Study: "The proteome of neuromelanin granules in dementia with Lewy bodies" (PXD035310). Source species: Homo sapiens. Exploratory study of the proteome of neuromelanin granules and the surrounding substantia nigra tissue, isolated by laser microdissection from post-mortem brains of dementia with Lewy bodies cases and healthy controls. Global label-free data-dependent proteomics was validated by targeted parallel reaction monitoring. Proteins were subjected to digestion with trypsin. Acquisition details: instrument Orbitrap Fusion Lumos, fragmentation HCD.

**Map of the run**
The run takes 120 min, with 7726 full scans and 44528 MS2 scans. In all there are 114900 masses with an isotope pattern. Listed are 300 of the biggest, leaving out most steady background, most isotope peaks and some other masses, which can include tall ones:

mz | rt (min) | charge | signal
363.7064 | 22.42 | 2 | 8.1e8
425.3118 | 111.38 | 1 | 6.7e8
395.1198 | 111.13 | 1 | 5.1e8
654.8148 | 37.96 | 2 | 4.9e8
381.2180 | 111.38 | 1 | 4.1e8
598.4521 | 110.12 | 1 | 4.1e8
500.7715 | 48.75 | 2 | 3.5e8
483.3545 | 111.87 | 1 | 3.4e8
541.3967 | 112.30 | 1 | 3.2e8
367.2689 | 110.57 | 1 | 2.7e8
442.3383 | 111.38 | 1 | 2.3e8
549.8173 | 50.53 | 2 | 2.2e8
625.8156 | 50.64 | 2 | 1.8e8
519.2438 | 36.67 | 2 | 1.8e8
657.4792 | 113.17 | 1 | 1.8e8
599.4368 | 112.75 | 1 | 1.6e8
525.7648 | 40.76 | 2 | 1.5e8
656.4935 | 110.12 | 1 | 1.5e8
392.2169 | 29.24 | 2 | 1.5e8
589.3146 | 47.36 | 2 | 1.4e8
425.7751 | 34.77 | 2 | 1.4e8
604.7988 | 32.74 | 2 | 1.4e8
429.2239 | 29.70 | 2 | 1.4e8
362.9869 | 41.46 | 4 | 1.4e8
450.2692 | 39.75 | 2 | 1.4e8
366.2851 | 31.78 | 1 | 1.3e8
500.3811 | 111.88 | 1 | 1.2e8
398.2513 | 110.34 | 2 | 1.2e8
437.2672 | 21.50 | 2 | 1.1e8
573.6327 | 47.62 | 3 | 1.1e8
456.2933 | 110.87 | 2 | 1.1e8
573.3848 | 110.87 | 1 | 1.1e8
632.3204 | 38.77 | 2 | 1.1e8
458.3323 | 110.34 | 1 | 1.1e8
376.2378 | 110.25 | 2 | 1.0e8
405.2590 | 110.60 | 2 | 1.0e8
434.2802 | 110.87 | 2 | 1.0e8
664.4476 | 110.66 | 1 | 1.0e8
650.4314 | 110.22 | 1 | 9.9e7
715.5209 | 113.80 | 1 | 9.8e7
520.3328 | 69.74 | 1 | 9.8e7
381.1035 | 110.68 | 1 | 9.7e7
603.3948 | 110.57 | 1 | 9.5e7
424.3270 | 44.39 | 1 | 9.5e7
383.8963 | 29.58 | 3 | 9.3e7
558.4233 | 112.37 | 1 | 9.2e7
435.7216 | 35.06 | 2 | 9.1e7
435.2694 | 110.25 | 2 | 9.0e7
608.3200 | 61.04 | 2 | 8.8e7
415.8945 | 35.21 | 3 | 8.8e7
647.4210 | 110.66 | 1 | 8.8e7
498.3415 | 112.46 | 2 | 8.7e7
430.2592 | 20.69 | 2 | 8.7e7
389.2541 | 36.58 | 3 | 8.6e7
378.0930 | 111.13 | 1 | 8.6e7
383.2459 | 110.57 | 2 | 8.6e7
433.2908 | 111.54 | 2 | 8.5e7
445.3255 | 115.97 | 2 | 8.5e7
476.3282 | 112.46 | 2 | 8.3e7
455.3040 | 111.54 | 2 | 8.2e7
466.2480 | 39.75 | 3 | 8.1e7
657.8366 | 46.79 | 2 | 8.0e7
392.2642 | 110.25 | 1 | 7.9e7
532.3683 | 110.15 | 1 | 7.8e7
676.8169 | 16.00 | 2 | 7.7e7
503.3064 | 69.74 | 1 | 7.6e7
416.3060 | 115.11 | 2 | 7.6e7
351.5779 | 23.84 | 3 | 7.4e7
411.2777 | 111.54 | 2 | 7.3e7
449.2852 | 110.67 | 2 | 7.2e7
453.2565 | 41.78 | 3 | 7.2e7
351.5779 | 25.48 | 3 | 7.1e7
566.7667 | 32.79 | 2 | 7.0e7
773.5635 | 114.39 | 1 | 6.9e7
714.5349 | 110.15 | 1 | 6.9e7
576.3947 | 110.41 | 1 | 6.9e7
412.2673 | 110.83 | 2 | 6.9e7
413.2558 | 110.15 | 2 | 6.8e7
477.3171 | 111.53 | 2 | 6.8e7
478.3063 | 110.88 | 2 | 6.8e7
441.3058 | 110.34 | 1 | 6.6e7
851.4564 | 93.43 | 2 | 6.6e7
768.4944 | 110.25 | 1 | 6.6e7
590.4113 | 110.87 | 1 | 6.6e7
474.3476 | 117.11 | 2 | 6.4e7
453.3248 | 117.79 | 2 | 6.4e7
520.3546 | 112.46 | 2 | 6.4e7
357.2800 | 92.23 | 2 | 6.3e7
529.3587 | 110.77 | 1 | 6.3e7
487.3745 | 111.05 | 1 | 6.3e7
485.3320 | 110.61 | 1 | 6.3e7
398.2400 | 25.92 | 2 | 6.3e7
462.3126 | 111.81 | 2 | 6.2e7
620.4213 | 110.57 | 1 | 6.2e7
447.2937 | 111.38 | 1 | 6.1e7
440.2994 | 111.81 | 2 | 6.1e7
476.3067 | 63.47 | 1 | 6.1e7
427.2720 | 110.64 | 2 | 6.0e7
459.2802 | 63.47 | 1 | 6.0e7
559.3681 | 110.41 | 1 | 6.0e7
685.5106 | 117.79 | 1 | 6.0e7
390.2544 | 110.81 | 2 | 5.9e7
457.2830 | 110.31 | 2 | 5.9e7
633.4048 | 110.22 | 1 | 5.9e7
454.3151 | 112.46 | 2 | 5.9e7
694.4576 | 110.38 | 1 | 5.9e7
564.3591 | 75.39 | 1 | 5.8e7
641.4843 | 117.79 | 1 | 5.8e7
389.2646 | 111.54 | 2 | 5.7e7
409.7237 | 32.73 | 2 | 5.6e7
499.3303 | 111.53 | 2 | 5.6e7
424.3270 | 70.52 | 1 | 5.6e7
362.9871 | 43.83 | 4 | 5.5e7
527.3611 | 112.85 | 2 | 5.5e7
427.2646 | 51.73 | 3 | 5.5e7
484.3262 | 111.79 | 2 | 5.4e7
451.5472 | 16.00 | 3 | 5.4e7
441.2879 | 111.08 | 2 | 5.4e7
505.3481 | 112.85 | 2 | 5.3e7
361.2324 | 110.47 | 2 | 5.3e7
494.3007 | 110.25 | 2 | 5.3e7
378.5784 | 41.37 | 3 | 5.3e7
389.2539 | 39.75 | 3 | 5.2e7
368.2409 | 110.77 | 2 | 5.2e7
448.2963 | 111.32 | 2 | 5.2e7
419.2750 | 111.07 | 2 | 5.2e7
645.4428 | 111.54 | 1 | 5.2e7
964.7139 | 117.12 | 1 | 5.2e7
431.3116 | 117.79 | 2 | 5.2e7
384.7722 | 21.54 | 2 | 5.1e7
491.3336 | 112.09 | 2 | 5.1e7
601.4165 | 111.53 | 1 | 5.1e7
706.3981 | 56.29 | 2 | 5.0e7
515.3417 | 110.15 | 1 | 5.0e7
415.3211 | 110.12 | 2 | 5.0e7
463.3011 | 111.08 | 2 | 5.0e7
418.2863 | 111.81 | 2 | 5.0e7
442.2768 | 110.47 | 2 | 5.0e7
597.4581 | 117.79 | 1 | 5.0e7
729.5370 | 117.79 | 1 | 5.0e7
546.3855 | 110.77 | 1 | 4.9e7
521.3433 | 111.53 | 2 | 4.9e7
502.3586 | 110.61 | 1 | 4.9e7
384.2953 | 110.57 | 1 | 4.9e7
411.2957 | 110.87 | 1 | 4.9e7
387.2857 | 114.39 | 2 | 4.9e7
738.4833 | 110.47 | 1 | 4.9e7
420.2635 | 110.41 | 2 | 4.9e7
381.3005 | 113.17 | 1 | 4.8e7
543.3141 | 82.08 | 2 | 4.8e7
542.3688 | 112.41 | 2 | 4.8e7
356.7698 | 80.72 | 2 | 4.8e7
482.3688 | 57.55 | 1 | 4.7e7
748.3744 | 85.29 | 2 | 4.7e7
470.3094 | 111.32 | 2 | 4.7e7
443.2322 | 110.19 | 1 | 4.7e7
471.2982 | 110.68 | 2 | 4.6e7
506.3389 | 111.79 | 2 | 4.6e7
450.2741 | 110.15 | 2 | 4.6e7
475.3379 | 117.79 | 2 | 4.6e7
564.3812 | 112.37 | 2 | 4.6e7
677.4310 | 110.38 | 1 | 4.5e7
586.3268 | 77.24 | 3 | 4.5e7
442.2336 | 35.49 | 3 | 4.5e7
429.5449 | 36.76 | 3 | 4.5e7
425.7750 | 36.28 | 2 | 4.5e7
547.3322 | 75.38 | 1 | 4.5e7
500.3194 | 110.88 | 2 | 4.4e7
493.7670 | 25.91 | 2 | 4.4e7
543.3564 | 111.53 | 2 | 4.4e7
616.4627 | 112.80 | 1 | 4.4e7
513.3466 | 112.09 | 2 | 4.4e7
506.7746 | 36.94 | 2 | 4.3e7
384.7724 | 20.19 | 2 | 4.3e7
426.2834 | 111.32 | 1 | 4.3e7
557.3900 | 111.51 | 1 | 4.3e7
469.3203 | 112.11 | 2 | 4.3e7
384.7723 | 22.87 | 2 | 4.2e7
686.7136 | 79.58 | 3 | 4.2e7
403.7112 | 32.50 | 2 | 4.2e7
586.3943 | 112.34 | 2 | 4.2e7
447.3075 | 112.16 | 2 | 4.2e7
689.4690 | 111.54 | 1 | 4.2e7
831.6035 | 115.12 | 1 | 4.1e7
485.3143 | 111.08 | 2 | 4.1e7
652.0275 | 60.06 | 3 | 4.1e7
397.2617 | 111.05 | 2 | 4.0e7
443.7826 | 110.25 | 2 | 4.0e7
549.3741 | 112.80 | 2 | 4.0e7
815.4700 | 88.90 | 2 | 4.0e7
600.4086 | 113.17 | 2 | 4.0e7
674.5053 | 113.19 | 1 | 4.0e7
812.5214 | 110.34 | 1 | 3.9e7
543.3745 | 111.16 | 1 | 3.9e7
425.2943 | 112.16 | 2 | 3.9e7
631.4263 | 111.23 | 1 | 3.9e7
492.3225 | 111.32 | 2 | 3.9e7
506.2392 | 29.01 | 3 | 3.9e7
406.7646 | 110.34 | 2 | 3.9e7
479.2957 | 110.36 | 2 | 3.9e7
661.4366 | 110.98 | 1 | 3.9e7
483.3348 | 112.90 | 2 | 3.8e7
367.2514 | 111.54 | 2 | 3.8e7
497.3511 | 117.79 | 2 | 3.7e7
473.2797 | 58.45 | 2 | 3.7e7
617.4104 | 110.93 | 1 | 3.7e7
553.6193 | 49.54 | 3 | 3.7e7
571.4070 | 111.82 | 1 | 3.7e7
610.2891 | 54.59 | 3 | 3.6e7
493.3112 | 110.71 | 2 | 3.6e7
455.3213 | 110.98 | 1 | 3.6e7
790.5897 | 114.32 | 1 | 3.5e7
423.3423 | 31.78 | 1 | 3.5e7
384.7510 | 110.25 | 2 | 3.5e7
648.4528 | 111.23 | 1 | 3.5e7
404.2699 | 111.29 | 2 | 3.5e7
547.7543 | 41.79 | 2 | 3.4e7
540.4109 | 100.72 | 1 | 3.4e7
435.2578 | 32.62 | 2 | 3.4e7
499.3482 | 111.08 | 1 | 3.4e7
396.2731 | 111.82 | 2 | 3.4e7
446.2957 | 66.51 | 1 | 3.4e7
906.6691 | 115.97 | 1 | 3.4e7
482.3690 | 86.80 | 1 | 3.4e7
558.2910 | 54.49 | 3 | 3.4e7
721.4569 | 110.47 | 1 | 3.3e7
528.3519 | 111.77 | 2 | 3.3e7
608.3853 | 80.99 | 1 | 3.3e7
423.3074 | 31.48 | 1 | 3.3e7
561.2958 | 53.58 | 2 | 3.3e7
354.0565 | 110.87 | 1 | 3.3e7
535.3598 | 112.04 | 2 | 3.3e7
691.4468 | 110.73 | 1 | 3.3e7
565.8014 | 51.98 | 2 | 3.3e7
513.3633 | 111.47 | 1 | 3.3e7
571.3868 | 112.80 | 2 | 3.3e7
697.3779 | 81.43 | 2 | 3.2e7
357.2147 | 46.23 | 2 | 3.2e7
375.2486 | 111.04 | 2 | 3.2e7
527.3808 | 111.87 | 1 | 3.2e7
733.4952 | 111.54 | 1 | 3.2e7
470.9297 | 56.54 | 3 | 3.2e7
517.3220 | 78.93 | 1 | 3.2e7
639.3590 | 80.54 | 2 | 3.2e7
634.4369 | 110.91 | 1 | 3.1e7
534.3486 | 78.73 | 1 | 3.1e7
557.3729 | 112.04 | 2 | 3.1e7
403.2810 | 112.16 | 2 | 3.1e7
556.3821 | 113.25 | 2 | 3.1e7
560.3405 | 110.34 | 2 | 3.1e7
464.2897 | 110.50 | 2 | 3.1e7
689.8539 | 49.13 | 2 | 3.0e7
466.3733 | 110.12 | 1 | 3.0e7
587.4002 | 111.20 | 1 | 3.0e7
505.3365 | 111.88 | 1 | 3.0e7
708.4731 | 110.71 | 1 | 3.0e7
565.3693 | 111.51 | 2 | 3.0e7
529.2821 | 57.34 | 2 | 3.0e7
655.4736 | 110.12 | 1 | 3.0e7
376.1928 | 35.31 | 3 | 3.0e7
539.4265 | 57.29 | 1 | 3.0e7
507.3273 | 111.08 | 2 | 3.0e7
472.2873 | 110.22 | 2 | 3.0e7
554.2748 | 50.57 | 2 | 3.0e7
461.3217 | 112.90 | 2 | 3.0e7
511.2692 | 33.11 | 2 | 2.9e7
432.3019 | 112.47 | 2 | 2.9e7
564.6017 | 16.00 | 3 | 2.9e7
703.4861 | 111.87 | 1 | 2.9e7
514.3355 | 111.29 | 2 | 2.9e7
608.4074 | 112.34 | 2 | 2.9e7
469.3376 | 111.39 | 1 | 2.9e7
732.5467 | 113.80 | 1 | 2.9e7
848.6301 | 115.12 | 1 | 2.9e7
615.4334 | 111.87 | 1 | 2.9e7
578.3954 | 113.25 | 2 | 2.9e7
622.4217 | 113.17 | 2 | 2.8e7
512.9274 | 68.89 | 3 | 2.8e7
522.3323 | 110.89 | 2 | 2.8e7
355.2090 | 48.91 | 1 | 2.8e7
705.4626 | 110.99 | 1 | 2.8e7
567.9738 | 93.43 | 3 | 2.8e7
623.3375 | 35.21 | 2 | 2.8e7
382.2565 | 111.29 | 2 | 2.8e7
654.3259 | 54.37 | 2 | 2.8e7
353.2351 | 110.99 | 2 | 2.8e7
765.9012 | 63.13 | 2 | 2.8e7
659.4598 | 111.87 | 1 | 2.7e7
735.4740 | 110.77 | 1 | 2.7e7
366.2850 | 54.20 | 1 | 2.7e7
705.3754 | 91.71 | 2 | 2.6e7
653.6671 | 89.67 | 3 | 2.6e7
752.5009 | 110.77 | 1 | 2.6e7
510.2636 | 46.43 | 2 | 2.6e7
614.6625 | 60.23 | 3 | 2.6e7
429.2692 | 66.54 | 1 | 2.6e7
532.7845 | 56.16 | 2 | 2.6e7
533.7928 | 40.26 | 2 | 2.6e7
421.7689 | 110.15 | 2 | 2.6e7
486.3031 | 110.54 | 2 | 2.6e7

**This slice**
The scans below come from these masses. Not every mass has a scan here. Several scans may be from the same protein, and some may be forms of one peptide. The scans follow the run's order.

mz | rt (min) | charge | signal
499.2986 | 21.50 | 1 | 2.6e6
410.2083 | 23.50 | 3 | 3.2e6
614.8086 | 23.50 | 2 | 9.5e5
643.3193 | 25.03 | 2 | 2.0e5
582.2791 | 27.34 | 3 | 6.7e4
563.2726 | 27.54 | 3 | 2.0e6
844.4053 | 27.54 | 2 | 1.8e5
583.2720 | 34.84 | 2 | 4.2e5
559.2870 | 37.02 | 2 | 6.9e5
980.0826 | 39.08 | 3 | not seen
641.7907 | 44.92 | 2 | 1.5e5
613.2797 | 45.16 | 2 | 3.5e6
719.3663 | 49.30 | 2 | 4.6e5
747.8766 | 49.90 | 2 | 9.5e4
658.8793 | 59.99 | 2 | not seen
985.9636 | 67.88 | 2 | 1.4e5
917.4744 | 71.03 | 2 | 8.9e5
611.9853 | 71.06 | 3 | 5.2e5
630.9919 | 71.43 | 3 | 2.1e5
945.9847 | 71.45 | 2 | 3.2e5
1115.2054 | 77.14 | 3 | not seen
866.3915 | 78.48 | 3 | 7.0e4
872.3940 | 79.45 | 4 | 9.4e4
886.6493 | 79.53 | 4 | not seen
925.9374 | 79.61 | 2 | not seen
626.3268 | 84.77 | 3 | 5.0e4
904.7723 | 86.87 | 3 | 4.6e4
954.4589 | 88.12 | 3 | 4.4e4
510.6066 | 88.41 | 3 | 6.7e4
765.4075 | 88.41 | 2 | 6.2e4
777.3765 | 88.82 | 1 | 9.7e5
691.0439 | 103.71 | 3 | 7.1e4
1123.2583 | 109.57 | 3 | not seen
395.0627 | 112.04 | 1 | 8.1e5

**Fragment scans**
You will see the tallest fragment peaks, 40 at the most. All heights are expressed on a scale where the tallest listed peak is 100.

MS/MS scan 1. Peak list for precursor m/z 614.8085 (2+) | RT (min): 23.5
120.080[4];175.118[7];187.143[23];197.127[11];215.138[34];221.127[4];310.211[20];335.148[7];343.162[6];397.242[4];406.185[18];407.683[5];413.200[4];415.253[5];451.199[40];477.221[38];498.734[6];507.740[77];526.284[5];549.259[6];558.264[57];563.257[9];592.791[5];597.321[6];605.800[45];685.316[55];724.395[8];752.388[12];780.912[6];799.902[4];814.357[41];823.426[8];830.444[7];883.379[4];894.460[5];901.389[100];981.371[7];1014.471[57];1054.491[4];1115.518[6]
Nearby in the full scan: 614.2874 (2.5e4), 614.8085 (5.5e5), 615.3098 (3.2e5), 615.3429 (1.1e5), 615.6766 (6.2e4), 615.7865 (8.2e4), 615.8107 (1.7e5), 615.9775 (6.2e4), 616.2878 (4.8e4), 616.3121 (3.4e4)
Putative IDs: {"LTLSEAHAAC[+57.0215]R": 0.99}
Protein: Hyaluronan and proteoglycan link protein 2 (HAPLN2, Q9GZV7)
Fragment matches:
175.118,y1
187.143,a2
197.127,b2-H2O
215.138,b2
310.211,b3-H2O
335.148,y2
343.162,y6 2+
397.242,b4-H2O
406.185,y3
407.683,y7 2+
415.253,b4
451.199,y8 2+
477.221,y4
498.734,y9-H2O 2+
507.740,y9 2+
526.284,b5-H2O
549.259,y10-H2O 2+
558.264,y10 2+
597.321,b6-H2O
605.800,prec-H2O 2+
685.316,y6
724.395,a7
752.388,b7
814.357,y7
823.426,b8
883.379,y8-H2O
894.460,b9
901.389,y8
1014.471,y9
1054.491,b10
1115.518,y10

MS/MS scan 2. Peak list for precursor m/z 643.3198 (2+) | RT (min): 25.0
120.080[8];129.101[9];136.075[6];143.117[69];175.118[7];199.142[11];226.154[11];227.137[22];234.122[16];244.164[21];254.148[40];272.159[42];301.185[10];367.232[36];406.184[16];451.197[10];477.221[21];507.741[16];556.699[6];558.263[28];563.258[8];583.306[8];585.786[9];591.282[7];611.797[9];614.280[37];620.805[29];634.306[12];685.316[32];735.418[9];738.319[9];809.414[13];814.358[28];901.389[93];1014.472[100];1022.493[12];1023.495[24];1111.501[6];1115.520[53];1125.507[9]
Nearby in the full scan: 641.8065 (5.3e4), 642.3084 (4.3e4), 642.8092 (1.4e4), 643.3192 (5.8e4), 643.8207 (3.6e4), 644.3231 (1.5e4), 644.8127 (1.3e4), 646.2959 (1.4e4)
Against scan 1, the neutral mass is about 57.02 Da heavier. Shared peaks include that scan's y6, y7, y8, y8 2+, y9, y9 2+, y10 and y10 2+. Moved by the same mass: that scan's b2 to 272.159, b7 to 809.414.
Putative IDs: {"[+57.0215]-LTLSEAHAAC[+57.0215]R": 0.80}
Protein: Hyaluronan and proteoglycan link protein 2 (HAPLN2, Q9GZV7), if the peptide is right
Fragment matches:
143.117,a1
175.118,y1
244.164,a2
254.148,b2-H2O
272.159,b2
367.232,b3-H2O
406.184,y3
451.197,y8 2+
477.221,y4
507.741,y9 2+
558.263,y10 2+
583.306,b5-H2O
614.280,y5
634.306,prec-H2O 2+
685.316,y6
809.414,b7
814.358,y7
901.389,y8
1014.472,y9
1115.520,y10

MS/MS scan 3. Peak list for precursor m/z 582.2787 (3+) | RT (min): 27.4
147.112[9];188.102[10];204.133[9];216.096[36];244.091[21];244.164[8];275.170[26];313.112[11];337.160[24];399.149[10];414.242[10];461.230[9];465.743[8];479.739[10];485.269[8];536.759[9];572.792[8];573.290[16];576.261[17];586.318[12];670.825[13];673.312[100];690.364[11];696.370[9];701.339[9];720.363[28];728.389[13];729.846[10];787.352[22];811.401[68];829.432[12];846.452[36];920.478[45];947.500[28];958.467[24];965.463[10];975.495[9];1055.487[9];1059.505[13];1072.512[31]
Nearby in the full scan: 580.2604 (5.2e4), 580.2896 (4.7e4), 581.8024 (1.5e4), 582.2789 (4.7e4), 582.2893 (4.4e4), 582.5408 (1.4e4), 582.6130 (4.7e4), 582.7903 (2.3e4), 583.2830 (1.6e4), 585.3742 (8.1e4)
Putative IDs: {"GTVRPANDFNPDADAK[+57.0215]": 0.70}
Protein: Annexin A6 (ANXA6, P08133), if the peptide is right
Fragment matches:
204.133,y1
275.170,y2
337.160,y6 2+
399.149,internal-PDAD
414.242,b4
461.230,y4
479.739,b9 2+
536.759,b10 2+
576.261,y5
673.312,y6
696.370,b7
787.352,y7
811.401,b8
958.467,b9
1055.487,b10-NH3
1072.512,b10

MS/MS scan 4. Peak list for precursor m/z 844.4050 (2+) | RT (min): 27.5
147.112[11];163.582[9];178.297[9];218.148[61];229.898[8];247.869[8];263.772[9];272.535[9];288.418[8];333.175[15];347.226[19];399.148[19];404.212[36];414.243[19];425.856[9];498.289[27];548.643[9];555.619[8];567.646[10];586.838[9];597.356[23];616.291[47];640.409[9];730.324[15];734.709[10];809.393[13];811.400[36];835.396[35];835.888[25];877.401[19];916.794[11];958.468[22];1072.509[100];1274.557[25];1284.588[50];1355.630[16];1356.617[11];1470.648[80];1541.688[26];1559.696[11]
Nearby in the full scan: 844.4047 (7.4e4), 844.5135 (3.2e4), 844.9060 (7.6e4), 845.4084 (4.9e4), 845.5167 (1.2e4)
Putative IDs: {"GTVRPANDFNPDADAK": 0.99}
Protein: Annexin A6 (ANXA6, P08133)
Fragment matches:
147.112,y1
218.148,y2
333.175,y3
399.148,internal-PDAD
404.212,y4
414.243,b4
616.291,y6
811.400,b8
835.396,prec-H2O 2+
835.888,prec-NH3 2+
877.401,y8
958.468,b9
1072.509,b10
1274.557,y12
1284.588,b12
1355.630,b13
1470.648,b14
1541.688,b15

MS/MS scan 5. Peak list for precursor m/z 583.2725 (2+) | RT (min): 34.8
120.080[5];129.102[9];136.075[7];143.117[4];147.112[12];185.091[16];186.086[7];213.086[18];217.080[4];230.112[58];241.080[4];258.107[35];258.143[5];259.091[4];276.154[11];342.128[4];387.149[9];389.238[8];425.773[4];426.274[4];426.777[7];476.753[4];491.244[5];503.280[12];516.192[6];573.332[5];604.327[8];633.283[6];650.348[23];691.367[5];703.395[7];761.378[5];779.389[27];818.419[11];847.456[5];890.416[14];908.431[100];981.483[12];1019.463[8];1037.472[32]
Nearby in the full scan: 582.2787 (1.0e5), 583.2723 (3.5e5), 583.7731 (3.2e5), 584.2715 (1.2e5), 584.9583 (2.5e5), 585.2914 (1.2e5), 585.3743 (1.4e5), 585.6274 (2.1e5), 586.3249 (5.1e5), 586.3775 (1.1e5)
Putative IDs: {"[+57.0215]-AEEEFNIEK": 0.85}
Protein: V-type proton ATPase subunit E 1 (ATP6V1E1, P36543) (or a close relative)
Fragment matches:
120.080,imm(F)
129.102,y1-H2O
147.112,y1
230.112,a2
241.080,internal-EE-H2O
258.107,b2
258.143,y2-H2O
259.091,internal-EE
276.154,y2
387.149,b3
389.238,y3
503.280,y4
516.192,b4
650.348,y5
761.378,y6-H2O
779.389,y6
890.416,y7-H2O
908.431,y7
1019.463,y8-H2O
1037.472,y8

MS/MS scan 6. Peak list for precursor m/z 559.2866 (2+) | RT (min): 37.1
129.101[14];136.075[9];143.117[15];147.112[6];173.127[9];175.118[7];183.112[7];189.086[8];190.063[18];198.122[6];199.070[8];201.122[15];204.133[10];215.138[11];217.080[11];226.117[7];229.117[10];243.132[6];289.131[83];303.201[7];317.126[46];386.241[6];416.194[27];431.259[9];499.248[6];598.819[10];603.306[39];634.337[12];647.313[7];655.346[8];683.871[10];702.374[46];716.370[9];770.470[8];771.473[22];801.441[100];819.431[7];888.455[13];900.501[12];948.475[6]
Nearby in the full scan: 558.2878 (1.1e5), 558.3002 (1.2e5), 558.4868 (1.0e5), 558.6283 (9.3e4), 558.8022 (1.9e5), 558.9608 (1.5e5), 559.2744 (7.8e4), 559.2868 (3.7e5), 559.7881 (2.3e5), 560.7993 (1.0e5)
Putative IDs: {"[+57.0215]-C[+57.0215]VVVGDGAVGK": 0.90}
Protein: Cell division control protein 42 homolog (CDC42, P60953) (or a close relative)
Fragment matches:
129.101,y1-H2O
147.112,y1
190.063,a1
204.133,y2
289.131,a2
303.201,y3
317.126,b2
416.194,b3
431.259,y5
603.306,y7
702.374,y8
801.441,y9
900.501,y10

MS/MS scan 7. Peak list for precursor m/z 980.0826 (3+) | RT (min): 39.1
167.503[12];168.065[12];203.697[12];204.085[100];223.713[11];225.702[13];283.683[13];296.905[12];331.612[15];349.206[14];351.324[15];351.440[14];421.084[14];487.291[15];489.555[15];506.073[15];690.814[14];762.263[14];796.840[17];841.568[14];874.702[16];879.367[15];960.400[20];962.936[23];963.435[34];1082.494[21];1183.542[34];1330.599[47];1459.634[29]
Putative IDs: unknown

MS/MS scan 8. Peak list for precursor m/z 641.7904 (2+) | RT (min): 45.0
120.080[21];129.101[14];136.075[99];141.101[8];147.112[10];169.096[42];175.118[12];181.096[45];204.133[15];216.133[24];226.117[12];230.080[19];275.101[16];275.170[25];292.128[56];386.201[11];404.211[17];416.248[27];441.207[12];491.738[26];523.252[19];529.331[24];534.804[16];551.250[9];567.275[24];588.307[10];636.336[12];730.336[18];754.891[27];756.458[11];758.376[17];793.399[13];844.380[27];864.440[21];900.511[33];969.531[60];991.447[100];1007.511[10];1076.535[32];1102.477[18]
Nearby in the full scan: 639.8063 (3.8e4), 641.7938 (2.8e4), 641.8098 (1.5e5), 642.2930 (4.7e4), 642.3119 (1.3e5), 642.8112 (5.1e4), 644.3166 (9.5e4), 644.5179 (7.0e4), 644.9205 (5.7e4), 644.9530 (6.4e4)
Putative IDs: {"YQFNYYE[+57.0215]AK": 0.20, "YQFNYYEAK[+57.0215]": 0.20}
The site of the modification is ambiguous.
Protein: Hyaluronan and proteoglycan link protein 2 (HAPLN2, Q9GZV7), if the peptide is right
Fragment matches under the best match:
120.080,imm(F)
129.101,y1-H2O
136.075,imm(Y)
147.112,y1
275.101,b2-NH3
292.128,b2
386.201,y3-H2O
404.211,y3
551.250,y8-H2O 2+
567.275,y4
730.336,y5
844.380,y6
991.447,y7
1102.477,y8-NH3

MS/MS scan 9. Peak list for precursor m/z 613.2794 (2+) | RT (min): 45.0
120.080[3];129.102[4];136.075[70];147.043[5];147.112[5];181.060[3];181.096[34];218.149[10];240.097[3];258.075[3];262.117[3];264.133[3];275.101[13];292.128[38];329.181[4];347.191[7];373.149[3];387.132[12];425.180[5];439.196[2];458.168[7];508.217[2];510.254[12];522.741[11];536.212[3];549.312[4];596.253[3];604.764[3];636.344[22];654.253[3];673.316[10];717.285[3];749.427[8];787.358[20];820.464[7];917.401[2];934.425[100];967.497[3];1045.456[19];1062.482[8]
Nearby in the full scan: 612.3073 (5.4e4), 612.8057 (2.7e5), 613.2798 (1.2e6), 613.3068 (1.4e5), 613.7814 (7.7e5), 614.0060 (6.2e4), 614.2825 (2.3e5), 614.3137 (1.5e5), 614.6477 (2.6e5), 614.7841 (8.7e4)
Putative IDs: {"YQFNYYEAK": 0.99}
Protein: Hyaluronan and proteoglycan link protein 2 (HAPLN2, Q9GZV7)
Fragment matches:
120.080,imm(F)
129.102,y1-H2O
136.075,imm(Y)
147.112,y1
218.149,y2
262.117,internal-FN
264.133,a2
275.101,b2-NH3
292.128,b2
329.181,y3-H2O
347.191,y3
425.180,internal-FNY
439.196,b3
510.254,y4
522.741,y8-H2O 2+
536.212,b4-NH3
604.764,prec-NH3 2+
673.316,y5
787.358,y6
917.401,y7-NH3
934.425,y7
1045.456,y8-NH3
1062.482,y8
Likely co-fragmented peptide: EQM[+15.9949]AISGGFIR, 2+, precursor 612.81. Ions: y5 549.312, y6 636.344, y7 749.427, y8 820.464, y9 967.497

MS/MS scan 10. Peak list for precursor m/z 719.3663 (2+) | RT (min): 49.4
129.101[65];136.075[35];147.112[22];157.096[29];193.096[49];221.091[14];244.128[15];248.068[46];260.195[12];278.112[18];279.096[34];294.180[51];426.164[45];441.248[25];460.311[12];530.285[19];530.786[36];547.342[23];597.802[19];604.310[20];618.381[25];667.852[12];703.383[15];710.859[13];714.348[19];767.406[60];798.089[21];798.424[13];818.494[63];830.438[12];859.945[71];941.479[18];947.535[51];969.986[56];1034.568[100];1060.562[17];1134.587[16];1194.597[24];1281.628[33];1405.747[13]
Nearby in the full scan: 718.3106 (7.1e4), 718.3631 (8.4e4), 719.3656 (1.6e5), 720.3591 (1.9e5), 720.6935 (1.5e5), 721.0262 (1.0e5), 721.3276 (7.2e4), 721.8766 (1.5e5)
Putative IDs: {"GVSC[+57.0215]SEVTASSLIK": 0.99}
Protein: Beta-adducin (ADD2, P35612)
Fragment matches:
129.101,a2
147.112,y1
157.096,b2
244.128,b3
248.068,internal-SC[+57.0215]
260.195,y2
460.311,y4
547.342,y5
597.802,y11 2+
618.381,y6
818.494,y8
947.535,y9
1034.568,y10
1194.597,y11
1281.628,y12

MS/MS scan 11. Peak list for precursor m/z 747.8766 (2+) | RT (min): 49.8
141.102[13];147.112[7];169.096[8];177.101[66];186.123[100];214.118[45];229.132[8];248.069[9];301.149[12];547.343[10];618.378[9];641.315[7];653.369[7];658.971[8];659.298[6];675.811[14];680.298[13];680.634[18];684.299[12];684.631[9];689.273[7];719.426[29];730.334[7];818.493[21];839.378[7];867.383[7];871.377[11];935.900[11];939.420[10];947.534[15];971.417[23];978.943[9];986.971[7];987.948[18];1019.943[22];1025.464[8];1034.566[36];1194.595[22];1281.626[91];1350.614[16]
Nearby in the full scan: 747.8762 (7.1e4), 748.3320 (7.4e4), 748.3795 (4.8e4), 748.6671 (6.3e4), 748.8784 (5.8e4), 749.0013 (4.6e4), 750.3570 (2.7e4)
Compared with scan 10, the neutral mass is about 57.02 Da heavier. Shared peaks include scan 10's y1, y5, y6, y8, y9, y10, y11 and y12. Moved by the same mass: scan 10's b2 to 214.118, b3 to 301.149.
Putative IDs: {"[+57.0215]-GVSC[+57.0215]SEVTASSLIK": 0.60}
Protein: Beta-adducin (ADD2, P35612), if the peptide is right
Fragment matches:
147.112,y1
186.123,a2
214.118,b2
248.069,internal-SC[+57.0215]
301.149,b3
547.343,y5
618.378,y6
641.315,y12 2+
719.426,y7
818.493,y8
947.534,y9
1034.566,y10
1194.595,y11
1281.626,y12

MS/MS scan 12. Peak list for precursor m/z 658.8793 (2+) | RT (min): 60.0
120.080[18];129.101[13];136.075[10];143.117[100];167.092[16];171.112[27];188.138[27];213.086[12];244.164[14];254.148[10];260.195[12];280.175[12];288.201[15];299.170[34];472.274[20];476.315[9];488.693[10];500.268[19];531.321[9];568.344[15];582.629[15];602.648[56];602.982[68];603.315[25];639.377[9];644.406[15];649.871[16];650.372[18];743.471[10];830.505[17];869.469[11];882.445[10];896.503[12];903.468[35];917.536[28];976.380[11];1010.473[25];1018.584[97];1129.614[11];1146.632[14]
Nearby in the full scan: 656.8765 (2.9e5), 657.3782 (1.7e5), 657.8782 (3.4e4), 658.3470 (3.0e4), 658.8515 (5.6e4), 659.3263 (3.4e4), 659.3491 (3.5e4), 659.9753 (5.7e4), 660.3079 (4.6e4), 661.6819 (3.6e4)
Putative IDs: {"[+57.0215]-LQTSSVLVSGLR": 0.85}
Protein: Ubiquitin-like modifier-activating enzyme 1 (UBA1, P22314)
Fragment matches:
143.117,a1
171.112,b1
288.201,y2
299.170,b2
531.321,y5
644.406,y6
649.871,prec-H2O 2+
650.372,prec-H2O 2+ isotope
743.471,y7
830.505,y8
917.536,y9
1018.584,y10
1129.614,y11-NH3
1146.632,y11

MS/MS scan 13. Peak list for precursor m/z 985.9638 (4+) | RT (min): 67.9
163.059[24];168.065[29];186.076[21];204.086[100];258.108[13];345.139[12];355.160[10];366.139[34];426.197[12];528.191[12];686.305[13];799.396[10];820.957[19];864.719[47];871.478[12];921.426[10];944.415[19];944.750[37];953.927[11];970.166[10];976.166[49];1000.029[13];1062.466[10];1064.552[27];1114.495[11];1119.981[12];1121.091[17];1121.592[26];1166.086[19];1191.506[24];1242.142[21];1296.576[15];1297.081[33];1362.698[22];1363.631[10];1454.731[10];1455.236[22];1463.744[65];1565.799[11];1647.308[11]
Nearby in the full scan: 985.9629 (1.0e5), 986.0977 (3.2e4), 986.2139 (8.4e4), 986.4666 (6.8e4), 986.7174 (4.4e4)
Putative IDs: no peptide assigned

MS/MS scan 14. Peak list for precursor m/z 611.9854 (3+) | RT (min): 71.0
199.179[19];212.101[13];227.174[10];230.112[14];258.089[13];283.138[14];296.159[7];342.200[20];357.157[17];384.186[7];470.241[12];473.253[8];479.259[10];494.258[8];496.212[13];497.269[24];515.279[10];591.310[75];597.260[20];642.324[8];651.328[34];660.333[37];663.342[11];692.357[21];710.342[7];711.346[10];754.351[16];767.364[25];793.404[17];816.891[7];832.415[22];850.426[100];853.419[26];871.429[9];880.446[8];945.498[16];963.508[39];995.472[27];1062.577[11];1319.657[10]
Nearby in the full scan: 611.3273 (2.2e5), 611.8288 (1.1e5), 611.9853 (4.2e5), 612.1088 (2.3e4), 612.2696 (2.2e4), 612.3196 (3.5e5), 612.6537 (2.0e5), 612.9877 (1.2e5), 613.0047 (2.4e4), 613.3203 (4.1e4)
Putative IDs: {"GATATLPC[+57.0215]VLGTTPPSYK": 0.99}
Protein: Hyaluronan and proteoglycan link protein 2 (HAPLN2, Q9GZV7)
Fragment matches:
212.101,b3-H2O
230.112,b3
258.089,internal-PC[+57.0215]
283.138,b4-H2O
296.159,y5 2+
357.157,internal-PC[+57.0215]V
384.186,b5-H2O
470.241,internal-LPC[+57.0215]V
473.253,y9-H2O 2+
494.258,y4
497.269,b6-H2O
515.279,b6
591.310,y5
651.328,y12-H2O 2+
660.333,y12 2+
692.357,y6
754.351,b8-H2O
793.404,y7
832.415,y8-H2O
850.426,y8
853.419,b9-H2O
871.429,b9
880.446,y17-NH3 2+
945.498,y9-H2O
963.508,y9
1062.577,y10
1319.657,y12

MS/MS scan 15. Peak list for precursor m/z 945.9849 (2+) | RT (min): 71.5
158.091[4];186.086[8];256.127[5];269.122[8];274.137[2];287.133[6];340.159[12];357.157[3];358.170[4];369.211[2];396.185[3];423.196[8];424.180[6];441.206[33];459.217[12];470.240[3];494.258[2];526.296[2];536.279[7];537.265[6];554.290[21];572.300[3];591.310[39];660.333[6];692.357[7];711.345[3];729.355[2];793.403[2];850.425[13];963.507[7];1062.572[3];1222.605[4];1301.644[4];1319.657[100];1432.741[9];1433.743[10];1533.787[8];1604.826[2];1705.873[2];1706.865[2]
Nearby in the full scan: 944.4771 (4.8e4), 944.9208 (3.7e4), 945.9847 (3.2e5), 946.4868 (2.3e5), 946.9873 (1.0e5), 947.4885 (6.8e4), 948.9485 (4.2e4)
Against scan 14, the neutral mass is about 57.02 Da heavier. Shared peaks include that scan's y5, y6, y7, y8, y9, y10, y12 and y12 2+. Shifted by that mass: that scan's b3 to 287.133, b6 to 572.300.
Putative IDs: {"[+57.0215]-GATATLPC[+57.0215]VLGTTPPSYK": 0.65}
Protein: Hyaluronan and proteoglycan link protein 2 (HAPLN2, Q9GZV7), if the peptide is right
Fragment matches:
158.091,a2
186.086,b2
256.127,internal-TAT-H2O
269.122,b3-H2O
274.137,internal-TAT
287.133,b3
340.159,b4-H2O
357.157,internal-PC[+57.0215]V
358.170,b4
441.206,b5-H2O
459.217,b5
470.240,internal-LPC[+57.0215]V
494.258,y4
554.290,b6-H2O
572.300,b6
591.310,y5
660.333,y12 2+
692.357,y6
793.403,y7
850.425,y8
963.507,y9
1062.572,y10
1222.605,y11
1301.644,y12-H2O
1319.657,y12
1432.741,y13
1433.743,y13 isotope
1533.787,y14
1604.826,y15
1705.873,y16
1706.865,y16 isotope

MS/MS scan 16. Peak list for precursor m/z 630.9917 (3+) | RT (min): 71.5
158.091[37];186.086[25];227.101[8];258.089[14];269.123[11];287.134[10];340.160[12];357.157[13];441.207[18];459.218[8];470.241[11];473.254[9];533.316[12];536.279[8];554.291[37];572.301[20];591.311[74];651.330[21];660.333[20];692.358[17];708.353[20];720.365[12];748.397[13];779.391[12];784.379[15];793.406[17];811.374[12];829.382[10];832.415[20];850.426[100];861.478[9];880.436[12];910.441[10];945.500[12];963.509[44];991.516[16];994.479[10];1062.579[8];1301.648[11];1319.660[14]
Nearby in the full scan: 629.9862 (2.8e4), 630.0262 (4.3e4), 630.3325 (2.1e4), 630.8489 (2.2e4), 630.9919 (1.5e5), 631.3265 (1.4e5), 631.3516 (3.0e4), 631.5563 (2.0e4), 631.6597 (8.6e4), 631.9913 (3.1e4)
Relative to scan 14, the neutral mass is about 57.02 Da heavier. Shared peaks include that scan's y5, y6, y7, y8, y9, y10, y12 and y12 2+. Shifted by that mass: scan 14's b3 to 287.134, b6 to 572.301.
Putative IDs: {"[+57.0215]-GATATLPC[+57.0215]VLGTTPPSYK": 0.70}
Protein: Hyaluronan and proteoglycan link protein 2 (HAPLN2, Q9GZV7), if the peptide is right
Fragment matches:
158.091,a2
186.086,b2
258.089,internal-PC[+57.0215]
269.123,b3-H2O
287.134,b3
340.160,b4-H2O
357.157,internal-PC[+57.0215]V
441.207,b5-H2O
459.218,b5
470.241,internal-LPC[+57.0215]V
473.254,y9-H2O 2+
554.291,b6-H2O
572.301,b6
591.311,y5
651.330,y12-H2O 2+
660.333,y12 2+
692.358,y6
793.406,y7
811.374,b8-H2O
829.382,b8
832.415,y8-H2O
850.426,y8
910.441,b9-H2O
945.500,y9-H2O
963.509,y9
1062.579,y10
1301.648,y12-H2O
1319.660,y12

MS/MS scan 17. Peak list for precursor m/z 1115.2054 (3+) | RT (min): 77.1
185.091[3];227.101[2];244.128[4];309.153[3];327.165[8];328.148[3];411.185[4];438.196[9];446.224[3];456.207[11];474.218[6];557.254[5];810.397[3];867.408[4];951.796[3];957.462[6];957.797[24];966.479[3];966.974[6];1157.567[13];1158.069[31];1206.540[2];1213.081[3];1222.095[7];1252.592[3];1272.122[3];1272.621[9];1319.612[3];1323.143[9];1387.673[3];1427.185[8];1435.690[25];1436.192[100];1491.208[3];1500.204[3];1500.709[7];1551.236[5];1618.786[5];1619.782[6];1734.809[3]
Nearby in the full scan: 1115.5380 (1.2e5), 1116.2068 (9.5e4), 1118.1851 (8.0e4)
Putative IDs: {"AATTEPETTQPEGVVVN[+0.9840]GREEEQTAEEILSK": 0.85}
Protein: Beta-adducin (ADD2, P35612)
Fragment matches:
244.128,b3
327.165,b4-H2O
328.148,internal-TEP
446.224,a5
456.207,b5-H2O
474.218,b5
557.254,internal-PETTQ
867.408,y15 2+
957.462,y17-H2O 2+
966.479,y17 2+
966.974,y17 2+ isotope
1157.567,y21 2+
1158.069,y21 2+ isotope
1213.081,y22-NH3 2+
1272.122,y23 2+
1427.185,y26-NH3 2+
1435.690,y26 2+
1491.208,y27-H2O 2+
1500.204,y27 2+
1500.709,y27 2+ isotope
1618.786,y14
1619.782,y14 isotope

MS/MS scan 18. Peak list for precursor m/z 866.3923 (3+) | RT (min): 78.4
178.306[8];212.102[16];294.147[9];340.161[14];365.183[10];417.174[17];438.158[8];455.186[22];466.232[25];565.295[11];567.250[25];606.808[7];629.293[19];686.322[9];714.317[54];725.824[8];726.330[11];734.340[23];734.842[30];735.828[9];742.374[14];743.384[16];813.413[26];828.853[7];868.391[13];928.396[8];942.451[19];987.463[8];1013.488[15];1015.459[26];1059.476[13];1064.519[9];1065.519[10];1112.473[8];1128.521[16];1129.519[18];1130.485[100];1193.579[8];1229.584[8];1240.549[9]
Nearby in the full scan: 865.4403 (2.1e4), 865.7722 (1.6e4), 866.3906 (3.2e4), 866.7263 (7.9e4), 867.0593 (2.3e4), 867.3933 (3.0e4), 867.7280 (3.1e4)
Putative IDs: {"[+57.0215]-GSIHDFPGFDPNQDAEALYTAM[+15.9949]K": 0.55, "GSIH[+57.0215]DFPGFDPNQDAEALYTAM[+15.9949]K": 0.10}
The site of the modification is ambiguous.
Protein: Annexin A6 (ANXA6, P08133), if the peptide is right
Fragment matches under the best match:
212.102,internal-PN
294.147,y2
340.161,internal-PNQ
365.183,y3
417.174,internal-DFPG
455.186,internal-DPNQ
466.232,y4
565.295,y5-CH4SO
567.250,b5
629.293,y5
686.322,a6
714.317,b6
725.824,y13-NH3 2+
726.330,y13-NH3 2+ isotope
734.340,y13 2+
734.842,y13 2+ isotope
742.374,y6
813.413,y7
868.391,b8
928.396,b17 2+
942.451,y8
987.463,a9
1013.488,y9
1015.459,b9
1064.519,y10-CH4SO
1065.519,y10-CH4SO isotope
1112.473,b10-H2O
1128.521,y10
1129.519,y10 isotope
1130.485,b10

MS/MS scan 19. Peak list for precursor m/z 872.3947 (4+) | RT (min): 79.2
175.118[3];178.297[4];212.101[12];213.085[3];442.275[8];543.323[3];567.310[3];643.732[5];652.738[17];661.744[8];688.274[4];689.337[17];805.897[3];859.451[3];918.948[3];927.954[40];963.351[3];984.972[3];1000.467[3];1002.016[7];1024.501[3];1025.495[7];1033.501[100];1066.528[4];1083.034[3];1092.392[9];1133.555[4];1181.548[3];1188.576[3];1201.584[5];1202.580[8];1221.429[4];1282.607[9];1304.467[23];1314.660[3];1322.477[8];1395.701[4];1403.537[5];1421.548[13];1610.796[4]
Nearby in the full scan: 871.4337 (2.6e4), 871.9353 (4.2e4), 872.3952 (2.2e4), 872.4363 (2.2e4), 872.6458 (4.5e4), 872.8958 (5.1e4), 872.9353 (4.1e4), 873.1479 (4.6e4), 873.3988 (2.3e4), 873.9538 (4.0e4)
Putative IDs: {"GDEDTKDDSEETVPNPFSQLTDQELEEYKK": 0.90}
Protein: Beta-adducin (ADD2, P35612)
Fragment matches:
212.101,internal-PN
567.310,y4
652.738,b12-H2O 2+
661.744,b12 2+
689.337,y17 3+
805.897,y13 2+
918.948,y15-H2O 2+
927.954,y15 2+
963.351,b9
984.972,y16 2+
1024.501,y17-H2O 2+
1033.501,y17 2+
1066.528,y8
1083.034,y18 2+
1092.392,b10
1133.555,y19 2+
1181.548,y9
1221.429,b11
1282.607,y10
1304.467,b12-H2O
1322.477,b12
1395.701,y11
1403.537,b13-H2O
1421.548,b13
1610.796,y13

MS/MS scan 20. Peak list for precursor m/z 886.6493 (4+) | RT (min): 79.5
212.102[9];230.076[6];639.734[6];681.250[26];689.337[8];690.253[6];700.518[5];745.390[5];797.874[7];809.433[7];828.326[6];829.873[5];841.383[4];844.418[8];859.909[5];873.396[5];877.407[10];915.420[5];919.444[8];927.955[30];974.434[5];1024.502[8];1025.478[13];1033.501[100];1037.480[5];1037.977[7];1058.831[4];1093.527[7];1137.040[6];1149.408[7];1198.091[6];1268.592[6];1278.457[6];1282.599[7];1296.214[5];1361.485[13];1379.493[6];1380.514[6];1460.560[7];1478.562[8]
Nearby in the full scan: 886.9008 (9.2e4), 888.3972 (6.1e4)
Putative IDs: {"[+57.0215]-GDEDTKDDSEETVPNPFSQLTDQELEEYKK": 0.25, "GD[+57.0215]EDTKDDSEETVPNPFSQLTDQELEEYKK": 0.05}
The site of the modification is ambiguous.
Protein: Beta-adducin (ADD2, P35612), if the peptide is right
Fragment matches under the best match:
212.102,internal-PN
230.076,b2
639.734,b11 2+
681.250,b12-H2O 2+
689.337,y17 3+
690.253,b12 2+
809.433,y6
919.444,y15-NH3 2+
927.955,y15 2+
1024.502,y17-H2O 2+
1033.501,y17 2+
1149.408,b10
1198.091,y20 2+
1278.457,b11
1282.599,y10
1361.485,b12-H2O
1379.493,b12
1460.560,b13-H2O
1478.562,b13

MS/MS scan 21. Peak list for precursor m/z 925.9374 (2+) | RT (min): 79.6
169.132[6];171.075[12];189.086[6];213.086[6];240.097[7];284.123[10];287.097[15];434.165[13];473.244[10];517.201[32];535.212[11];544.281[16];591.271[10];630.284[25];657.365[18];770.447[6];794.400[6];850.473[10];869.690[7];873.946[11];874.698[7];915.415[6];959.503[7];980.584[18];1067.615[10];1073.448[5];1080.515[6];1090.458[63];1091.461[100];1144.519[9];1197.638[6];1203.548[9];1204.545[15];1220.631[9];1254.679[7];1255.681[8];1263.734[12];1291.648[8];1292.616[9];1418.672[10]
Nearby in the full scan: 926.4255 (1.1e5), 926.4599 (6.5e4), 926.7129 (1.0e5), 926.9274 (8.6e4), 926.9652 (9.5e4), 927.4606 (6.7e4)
Putative IDs: unidentified

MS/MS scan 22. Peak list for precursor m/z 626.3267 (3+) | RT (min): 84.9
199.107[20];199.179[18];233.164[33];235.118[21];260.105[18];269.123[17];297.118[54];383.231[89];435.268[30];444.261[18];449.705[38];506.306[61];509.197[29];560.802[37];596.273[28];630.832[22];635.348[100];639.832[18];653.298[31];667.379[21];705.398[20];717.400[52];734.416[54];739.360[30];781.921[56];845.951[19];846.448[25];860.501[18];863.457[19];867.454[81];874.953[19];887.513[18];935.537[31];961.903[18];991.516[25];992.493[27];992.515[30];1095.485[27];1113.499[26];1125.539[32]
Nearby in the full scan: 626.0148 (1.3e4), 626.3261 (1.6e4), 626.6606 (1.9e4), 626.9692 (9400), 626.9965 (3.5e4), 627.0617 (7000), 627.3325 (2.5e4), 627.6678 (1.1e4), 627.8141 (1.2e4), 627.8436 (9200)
Putative IDs: {"EGQETLVKEEVEAFLR": 0.99}
Protein: Carnosine synthase 1 (CARNS1, A5YM72)
Fragment matches:
297.118,b3-H2O
435.268,y3
506.306,y4
560.802,y9 2+
635.348,y5
717.400,y12 2+
734.416,y6
739.360,b7-H2O
781.921,y13 2+
845.951,y14 2+
846.448,y14 2+ isotope
863.457,y7
867.454,b8-H2O
992.493,y8
1125.539,b10-H2O

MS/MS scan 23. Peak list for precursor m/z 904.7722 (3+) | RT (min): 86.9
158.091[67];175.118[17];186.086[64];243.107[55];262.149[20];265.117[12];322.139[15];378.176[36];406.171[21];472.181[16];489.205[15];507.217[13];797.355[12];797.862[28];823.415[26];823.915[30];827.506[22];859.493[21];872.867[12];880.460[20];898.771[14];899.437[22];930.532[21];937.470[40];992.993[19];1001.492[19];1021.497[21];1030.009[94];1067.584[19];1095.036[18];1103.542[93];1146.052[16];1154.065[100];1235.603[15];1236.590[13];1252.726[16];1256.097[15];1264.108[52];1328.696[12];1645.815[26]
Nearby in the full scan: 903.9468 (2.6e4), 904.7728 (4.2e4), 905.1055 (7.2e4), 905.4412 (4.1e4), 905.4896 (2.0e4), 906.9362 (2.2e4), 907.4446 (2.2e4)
Putative IDs: {"[+57.0215]-GAGYTFGQDISETFNHANGLTLVSR": 0.75}
Protein: Serine/threonine-protein phosphatase 2A catalytic subunit alpha isoform (PPP2CA, P67775) (or a close relative), if the peptide is right
Fragment matches:
158.091,a2
175.118,y1
186.086,b2
243.107,b3
262.149,y2
265.117,internal-YT
322.139,internal-GYT
378.176,a4
406.171,b4
489.205,b5-H2O
507.217,b5
823.415,y15 2+
823.915,y15 2+ isotope
859.493,y8
898.771,prec-H2O 3+
930.532,y9
937.470,y17 2+
992.993,y18-NH3 2+
1001.492,y18 2+
1021.497,y19-NH3 2+
1030.009,y19 2+
1067.584,y10
1095.036,y20-NH3 2+
1103.542,y20 2+
1154.065,y21 2+
1235.603,y22 2+
1264.108,y23 2+
1328.696,y12
1645.815,y15

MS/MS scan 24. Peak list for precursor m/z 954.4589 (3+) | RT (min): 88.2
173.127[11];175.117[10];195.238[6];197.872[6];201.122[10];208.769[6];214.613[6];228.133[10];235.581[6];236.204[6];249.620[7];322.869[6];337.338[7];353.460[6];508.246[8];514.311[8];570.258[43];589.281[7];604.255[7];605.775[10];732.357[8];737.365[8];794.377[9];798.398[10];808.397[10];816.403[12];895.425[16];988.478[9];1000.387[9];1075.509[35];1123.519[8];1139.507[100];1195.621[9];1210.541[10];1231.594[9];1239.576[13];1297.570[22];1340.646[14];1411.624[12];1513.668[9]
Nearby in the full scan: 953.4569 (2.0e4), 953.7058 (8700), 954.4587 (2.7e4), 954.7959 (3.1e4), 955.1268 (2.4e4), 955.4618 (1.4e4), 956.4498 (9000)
Putative IDs: {"SLSSDVQVATFTLTNSAPM[+15.9949]TQSFQER": 0.80, "SLSSDVQVATFTLTNSAP[+15.9949]MTQSFQER": 0.10}
The site of the modification is ambiguous.
Protein: Endonuclease domain-containing 1 protein (ENDOD1, O94919)
Fragment matches under the best match:
173.127,a2
175.117,y1
201.122,b2
228.133,internal-VQ
570.258,y9 2+
589.281,b6
605.775,y10 2+
794.377,y6
798.398,b8-H2O
816.403,b8
895.425,y7
988.478,b10
1075.509,y9-CH4SO
1139.507,y9
1210.541,y10
1297.570,y11
1411.624,y12

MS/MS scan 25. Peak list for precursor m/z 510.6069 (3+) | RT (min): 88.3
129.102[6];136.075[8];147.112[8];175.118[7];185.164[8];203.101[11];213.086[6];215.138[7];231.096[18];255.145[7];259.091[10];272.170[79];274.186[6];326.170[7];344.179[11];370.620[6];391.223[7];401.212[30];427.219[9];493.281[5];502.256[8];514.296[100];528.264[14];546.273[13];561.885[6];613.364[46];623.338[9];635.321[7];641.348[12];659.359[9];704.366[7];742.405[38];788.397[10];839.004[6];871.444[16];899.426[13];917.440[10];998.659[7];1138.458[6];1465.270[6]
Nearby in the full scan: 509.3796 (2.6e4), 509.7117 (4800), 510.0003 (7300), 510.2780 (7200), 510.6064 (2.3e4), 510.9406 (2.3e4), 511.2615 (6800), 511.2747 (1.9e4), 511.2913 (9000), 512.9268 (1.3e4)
Putative IDs: {"TELTTLEEVLEPR": 0.99}
Protein: Protein tweety homolog 1 (TTYH1, Q9H313)
Fragment matches:
175.118,y1
203.101,a2
213.086,b2-H2O
215.138,internal-LT
231.096,b2
255.145,y2-NH3
259.091,internal-EE
272.170,y2
326.170,b3-H2O
344.179,b3
401.212,y3
427.219,b4-H2O
514.296,y4
528.264,b5-H2O
546.273,b5
613.364,y5
641.348,b6-H2O
659.359,b6
742.405,y6
788.397,b7
871.444,y7
899.426,b8-H2O
917.440,b8

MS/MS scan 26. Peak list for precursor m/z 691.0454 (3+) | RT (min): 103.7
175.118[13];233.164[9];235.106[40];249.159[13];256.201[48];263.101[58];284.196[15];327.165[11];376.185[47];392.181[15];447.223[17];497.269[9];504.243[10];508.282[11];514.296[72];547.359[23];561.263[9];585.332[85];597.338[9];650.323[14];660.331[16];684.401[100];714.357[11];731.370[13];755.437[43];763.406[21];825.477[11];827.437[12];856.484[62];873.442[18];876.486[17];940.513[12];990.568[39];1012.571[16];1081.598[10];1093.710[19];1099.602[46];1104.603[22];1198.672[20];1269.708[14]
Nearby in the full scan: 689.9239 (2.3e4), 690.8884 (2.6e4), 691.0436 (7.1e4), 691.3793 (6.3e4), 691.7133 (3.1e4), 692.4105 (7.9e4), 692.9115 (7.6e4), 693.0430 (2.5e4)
Putative IDs: {"DFLAGGVAAAVSK[+27.9949]TAVAPIER": 0.90}
Protein: ADP/ATP translocase 1 (SLC25A4, P12235)
Fragment matches:
175.118,y1
235.106,a2
263.101,b2
376.185,b3
447.223,b4
497.269,y4-NH3
504.243,b5
514.296,y4
561.263,b6
585.332,y5
650.323,b14-NH3 2+
660.331,b7
684.401,y6
731.370,b8
755.437,y7
856.484,y8
873.442,b10
1012.571,y9
1081.598,y10-H2O
1099.602,y10
1198.672,y11
1269.708,y12

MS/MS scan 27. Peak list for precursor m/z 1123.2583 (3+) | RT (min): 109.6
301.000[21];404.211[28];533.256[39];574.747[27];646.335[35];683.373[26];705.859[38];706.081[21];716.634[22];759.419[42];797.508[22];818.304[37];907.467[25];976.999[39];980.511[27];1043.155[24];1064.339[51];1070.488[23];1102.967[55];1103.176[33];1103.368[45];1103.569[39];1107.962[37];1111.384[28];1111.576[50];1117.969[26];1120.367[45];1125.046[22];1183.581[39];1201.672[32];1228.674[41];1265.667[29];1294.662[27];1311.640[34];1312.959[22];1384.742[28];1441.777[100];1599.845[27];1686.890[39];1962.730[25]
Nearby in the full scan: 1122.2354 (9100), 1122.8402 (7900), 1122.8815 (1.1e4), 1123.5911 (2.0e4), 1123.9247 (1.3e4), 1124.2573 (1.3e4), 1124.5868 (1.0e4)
Putative IDs: {"IFHLQAAC[+57.0215]EIQVSALSSAGGVENLILLEQEK": 0.90}
Protein: Beta-adducin (ADD2, P35612)
Fragment matches:
404.211,y3
533.256,y4
646.335,y5
705.859,b12 2+
759.419,y6
1070.488,b9
1183.581,b10
1228.674,y10
1311.640,b11
1384.742,y12
1441.777,y13
1599.845,y15
1686.890,y16

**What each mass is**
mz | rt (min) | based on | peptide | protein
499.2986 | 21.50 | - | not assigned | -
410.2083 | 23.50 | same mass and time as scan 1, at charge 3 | LTLSEAHAAC[+57.0215]R | HAPLN2
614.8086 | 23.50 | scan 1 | LTLSEAHAAC[+57.0215]R | HAPLN2
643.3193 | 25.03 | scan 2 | [+57.0215]-LTLSEAHAAC[+57.0215]R (uncertain) | HAPLN2, if the peptide is right
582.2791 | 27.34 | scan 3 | GTVRPANDFNPDADAK[+57.0215] (uncertain) | ANXA6, if the peptide is right
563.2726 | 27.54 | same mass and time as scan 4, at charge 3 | GTVRPANDFNPDADAK | ANXA6
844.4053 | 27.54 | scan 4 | GTVRPANDFNPDADAK | ANXA6
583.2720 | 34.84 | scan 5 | [+57.0215]-AEEEFNIEK | ATP6V1E1 (or a close relative)
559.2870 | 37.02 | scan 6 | [+57.0215]-C[+57.0215]VVVGDGAVGK | CDC42 (or a close relative)
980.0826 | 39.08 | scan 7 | not assigned | -
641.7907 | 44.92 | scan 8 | YQFNYYE[+57.0215]AK (only a guess) | HAPLN2, if the peptide is right
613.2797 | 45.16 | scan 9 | YQFNYYEAK | HAPLN2
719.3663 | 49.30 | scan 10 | GVSC[+57.0215]SEVTASSLIK | ADD2
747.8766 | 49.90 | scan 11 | [+57.0215]-GVSC[+57.0215]SEVTASSLIK (uncertain) | ADD2, if the peptide is right
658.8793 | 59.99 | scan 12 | [+57.0215]-LQTSSVLVSGLR | UBA1
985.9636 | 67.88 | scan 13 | not assigned | -
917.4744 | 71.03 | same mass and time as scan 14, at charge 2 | GATATLPC[+57.0215]VLGTTPPSYK | HAPLN2
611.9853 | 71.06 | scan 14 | GATATLPC[+57.0215]VLGTTPPSYK | HAPLN2
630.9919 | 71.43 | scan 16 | [+57.0215]-GATATLPC[+57.0215]VLGTTPPSYK (uncertain) | HAPLN2, if the peptide is right
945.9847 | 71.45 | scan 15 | [+57.0215]-GATATLPC[+57.0215]VLGTTPPSYK (uncertain) | HAPLN2, if the peptide is right
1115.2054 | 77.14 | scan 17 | AATTEPETTQPEGVVVN[+0.9840]GREEEQTAEEILSK | ADD2
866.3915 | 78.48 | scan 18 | [+57.0215]-GSIHDFPGFDPNQDAEALYTAM[+15.9949]K (uncertain) | ANXA6, if the peptide is right
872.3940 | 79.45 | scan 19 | GDEDTKDDSEETVPNPFSQLTDQELEEYKK | ADD2
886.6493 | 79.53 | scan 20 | [+57.0215]-GDEDTKDDSEETVPNPFSQLTDQELEEYKK (only a guess) | ADD2, if the peptide is right
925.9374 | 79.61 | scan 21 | not assigned | -
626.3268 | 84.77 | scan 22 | EGQETLVKEEVEAFLR | CARNS1
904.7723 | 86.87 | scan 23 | [+57.0215]-GAGYTFGQDISETFNHANGLTLVSR (uncertain) | PPP2CA (or a close relative), if the peptide is right
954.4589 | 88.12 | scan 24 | SLSSDVQVATFTLTNSAPM[+15.9949]TQSFQER (site uncertain) | ENDOD1
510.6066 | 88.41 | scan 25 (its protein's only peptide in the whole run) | TELTTLEEVLEPR | TTYH1 (rests on one peptide)
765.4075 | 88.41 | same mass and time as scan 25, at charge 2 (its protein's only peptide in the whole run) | TELTTLEEVLEPR | TTYH1 (rests on one peptide)
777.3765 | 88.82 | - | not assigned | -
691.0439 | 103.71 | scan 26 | DFLAGGVAAAVSK[+27.9949]TAVAPIER | SLC25A4
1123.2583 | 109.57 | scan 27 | IFHLQAAC[+57.0215]EIQVSALSSAGGVENLILLEQEK | ADD2
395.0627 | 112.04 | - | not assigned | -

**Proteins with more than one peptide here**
- Scans 1, 9 and 14: 3 peptides of Hyaluronan and proteoglycan link protein 2 (HAPLN2, Q9GZV7). These scans cover residues 50-67, 159-167 and 256-266 of its 340 residues. Scans 2, 8, 15 and 16 may belong here too.
- Scans 10, 17, 19 and 27: 4 peptides of Beta-adducin (ADD2, P35612). These scans cover residues 174-187, 306-336, 541-570 and 634-664 of its 726 residues. Scans 11 and 20 may belong here too.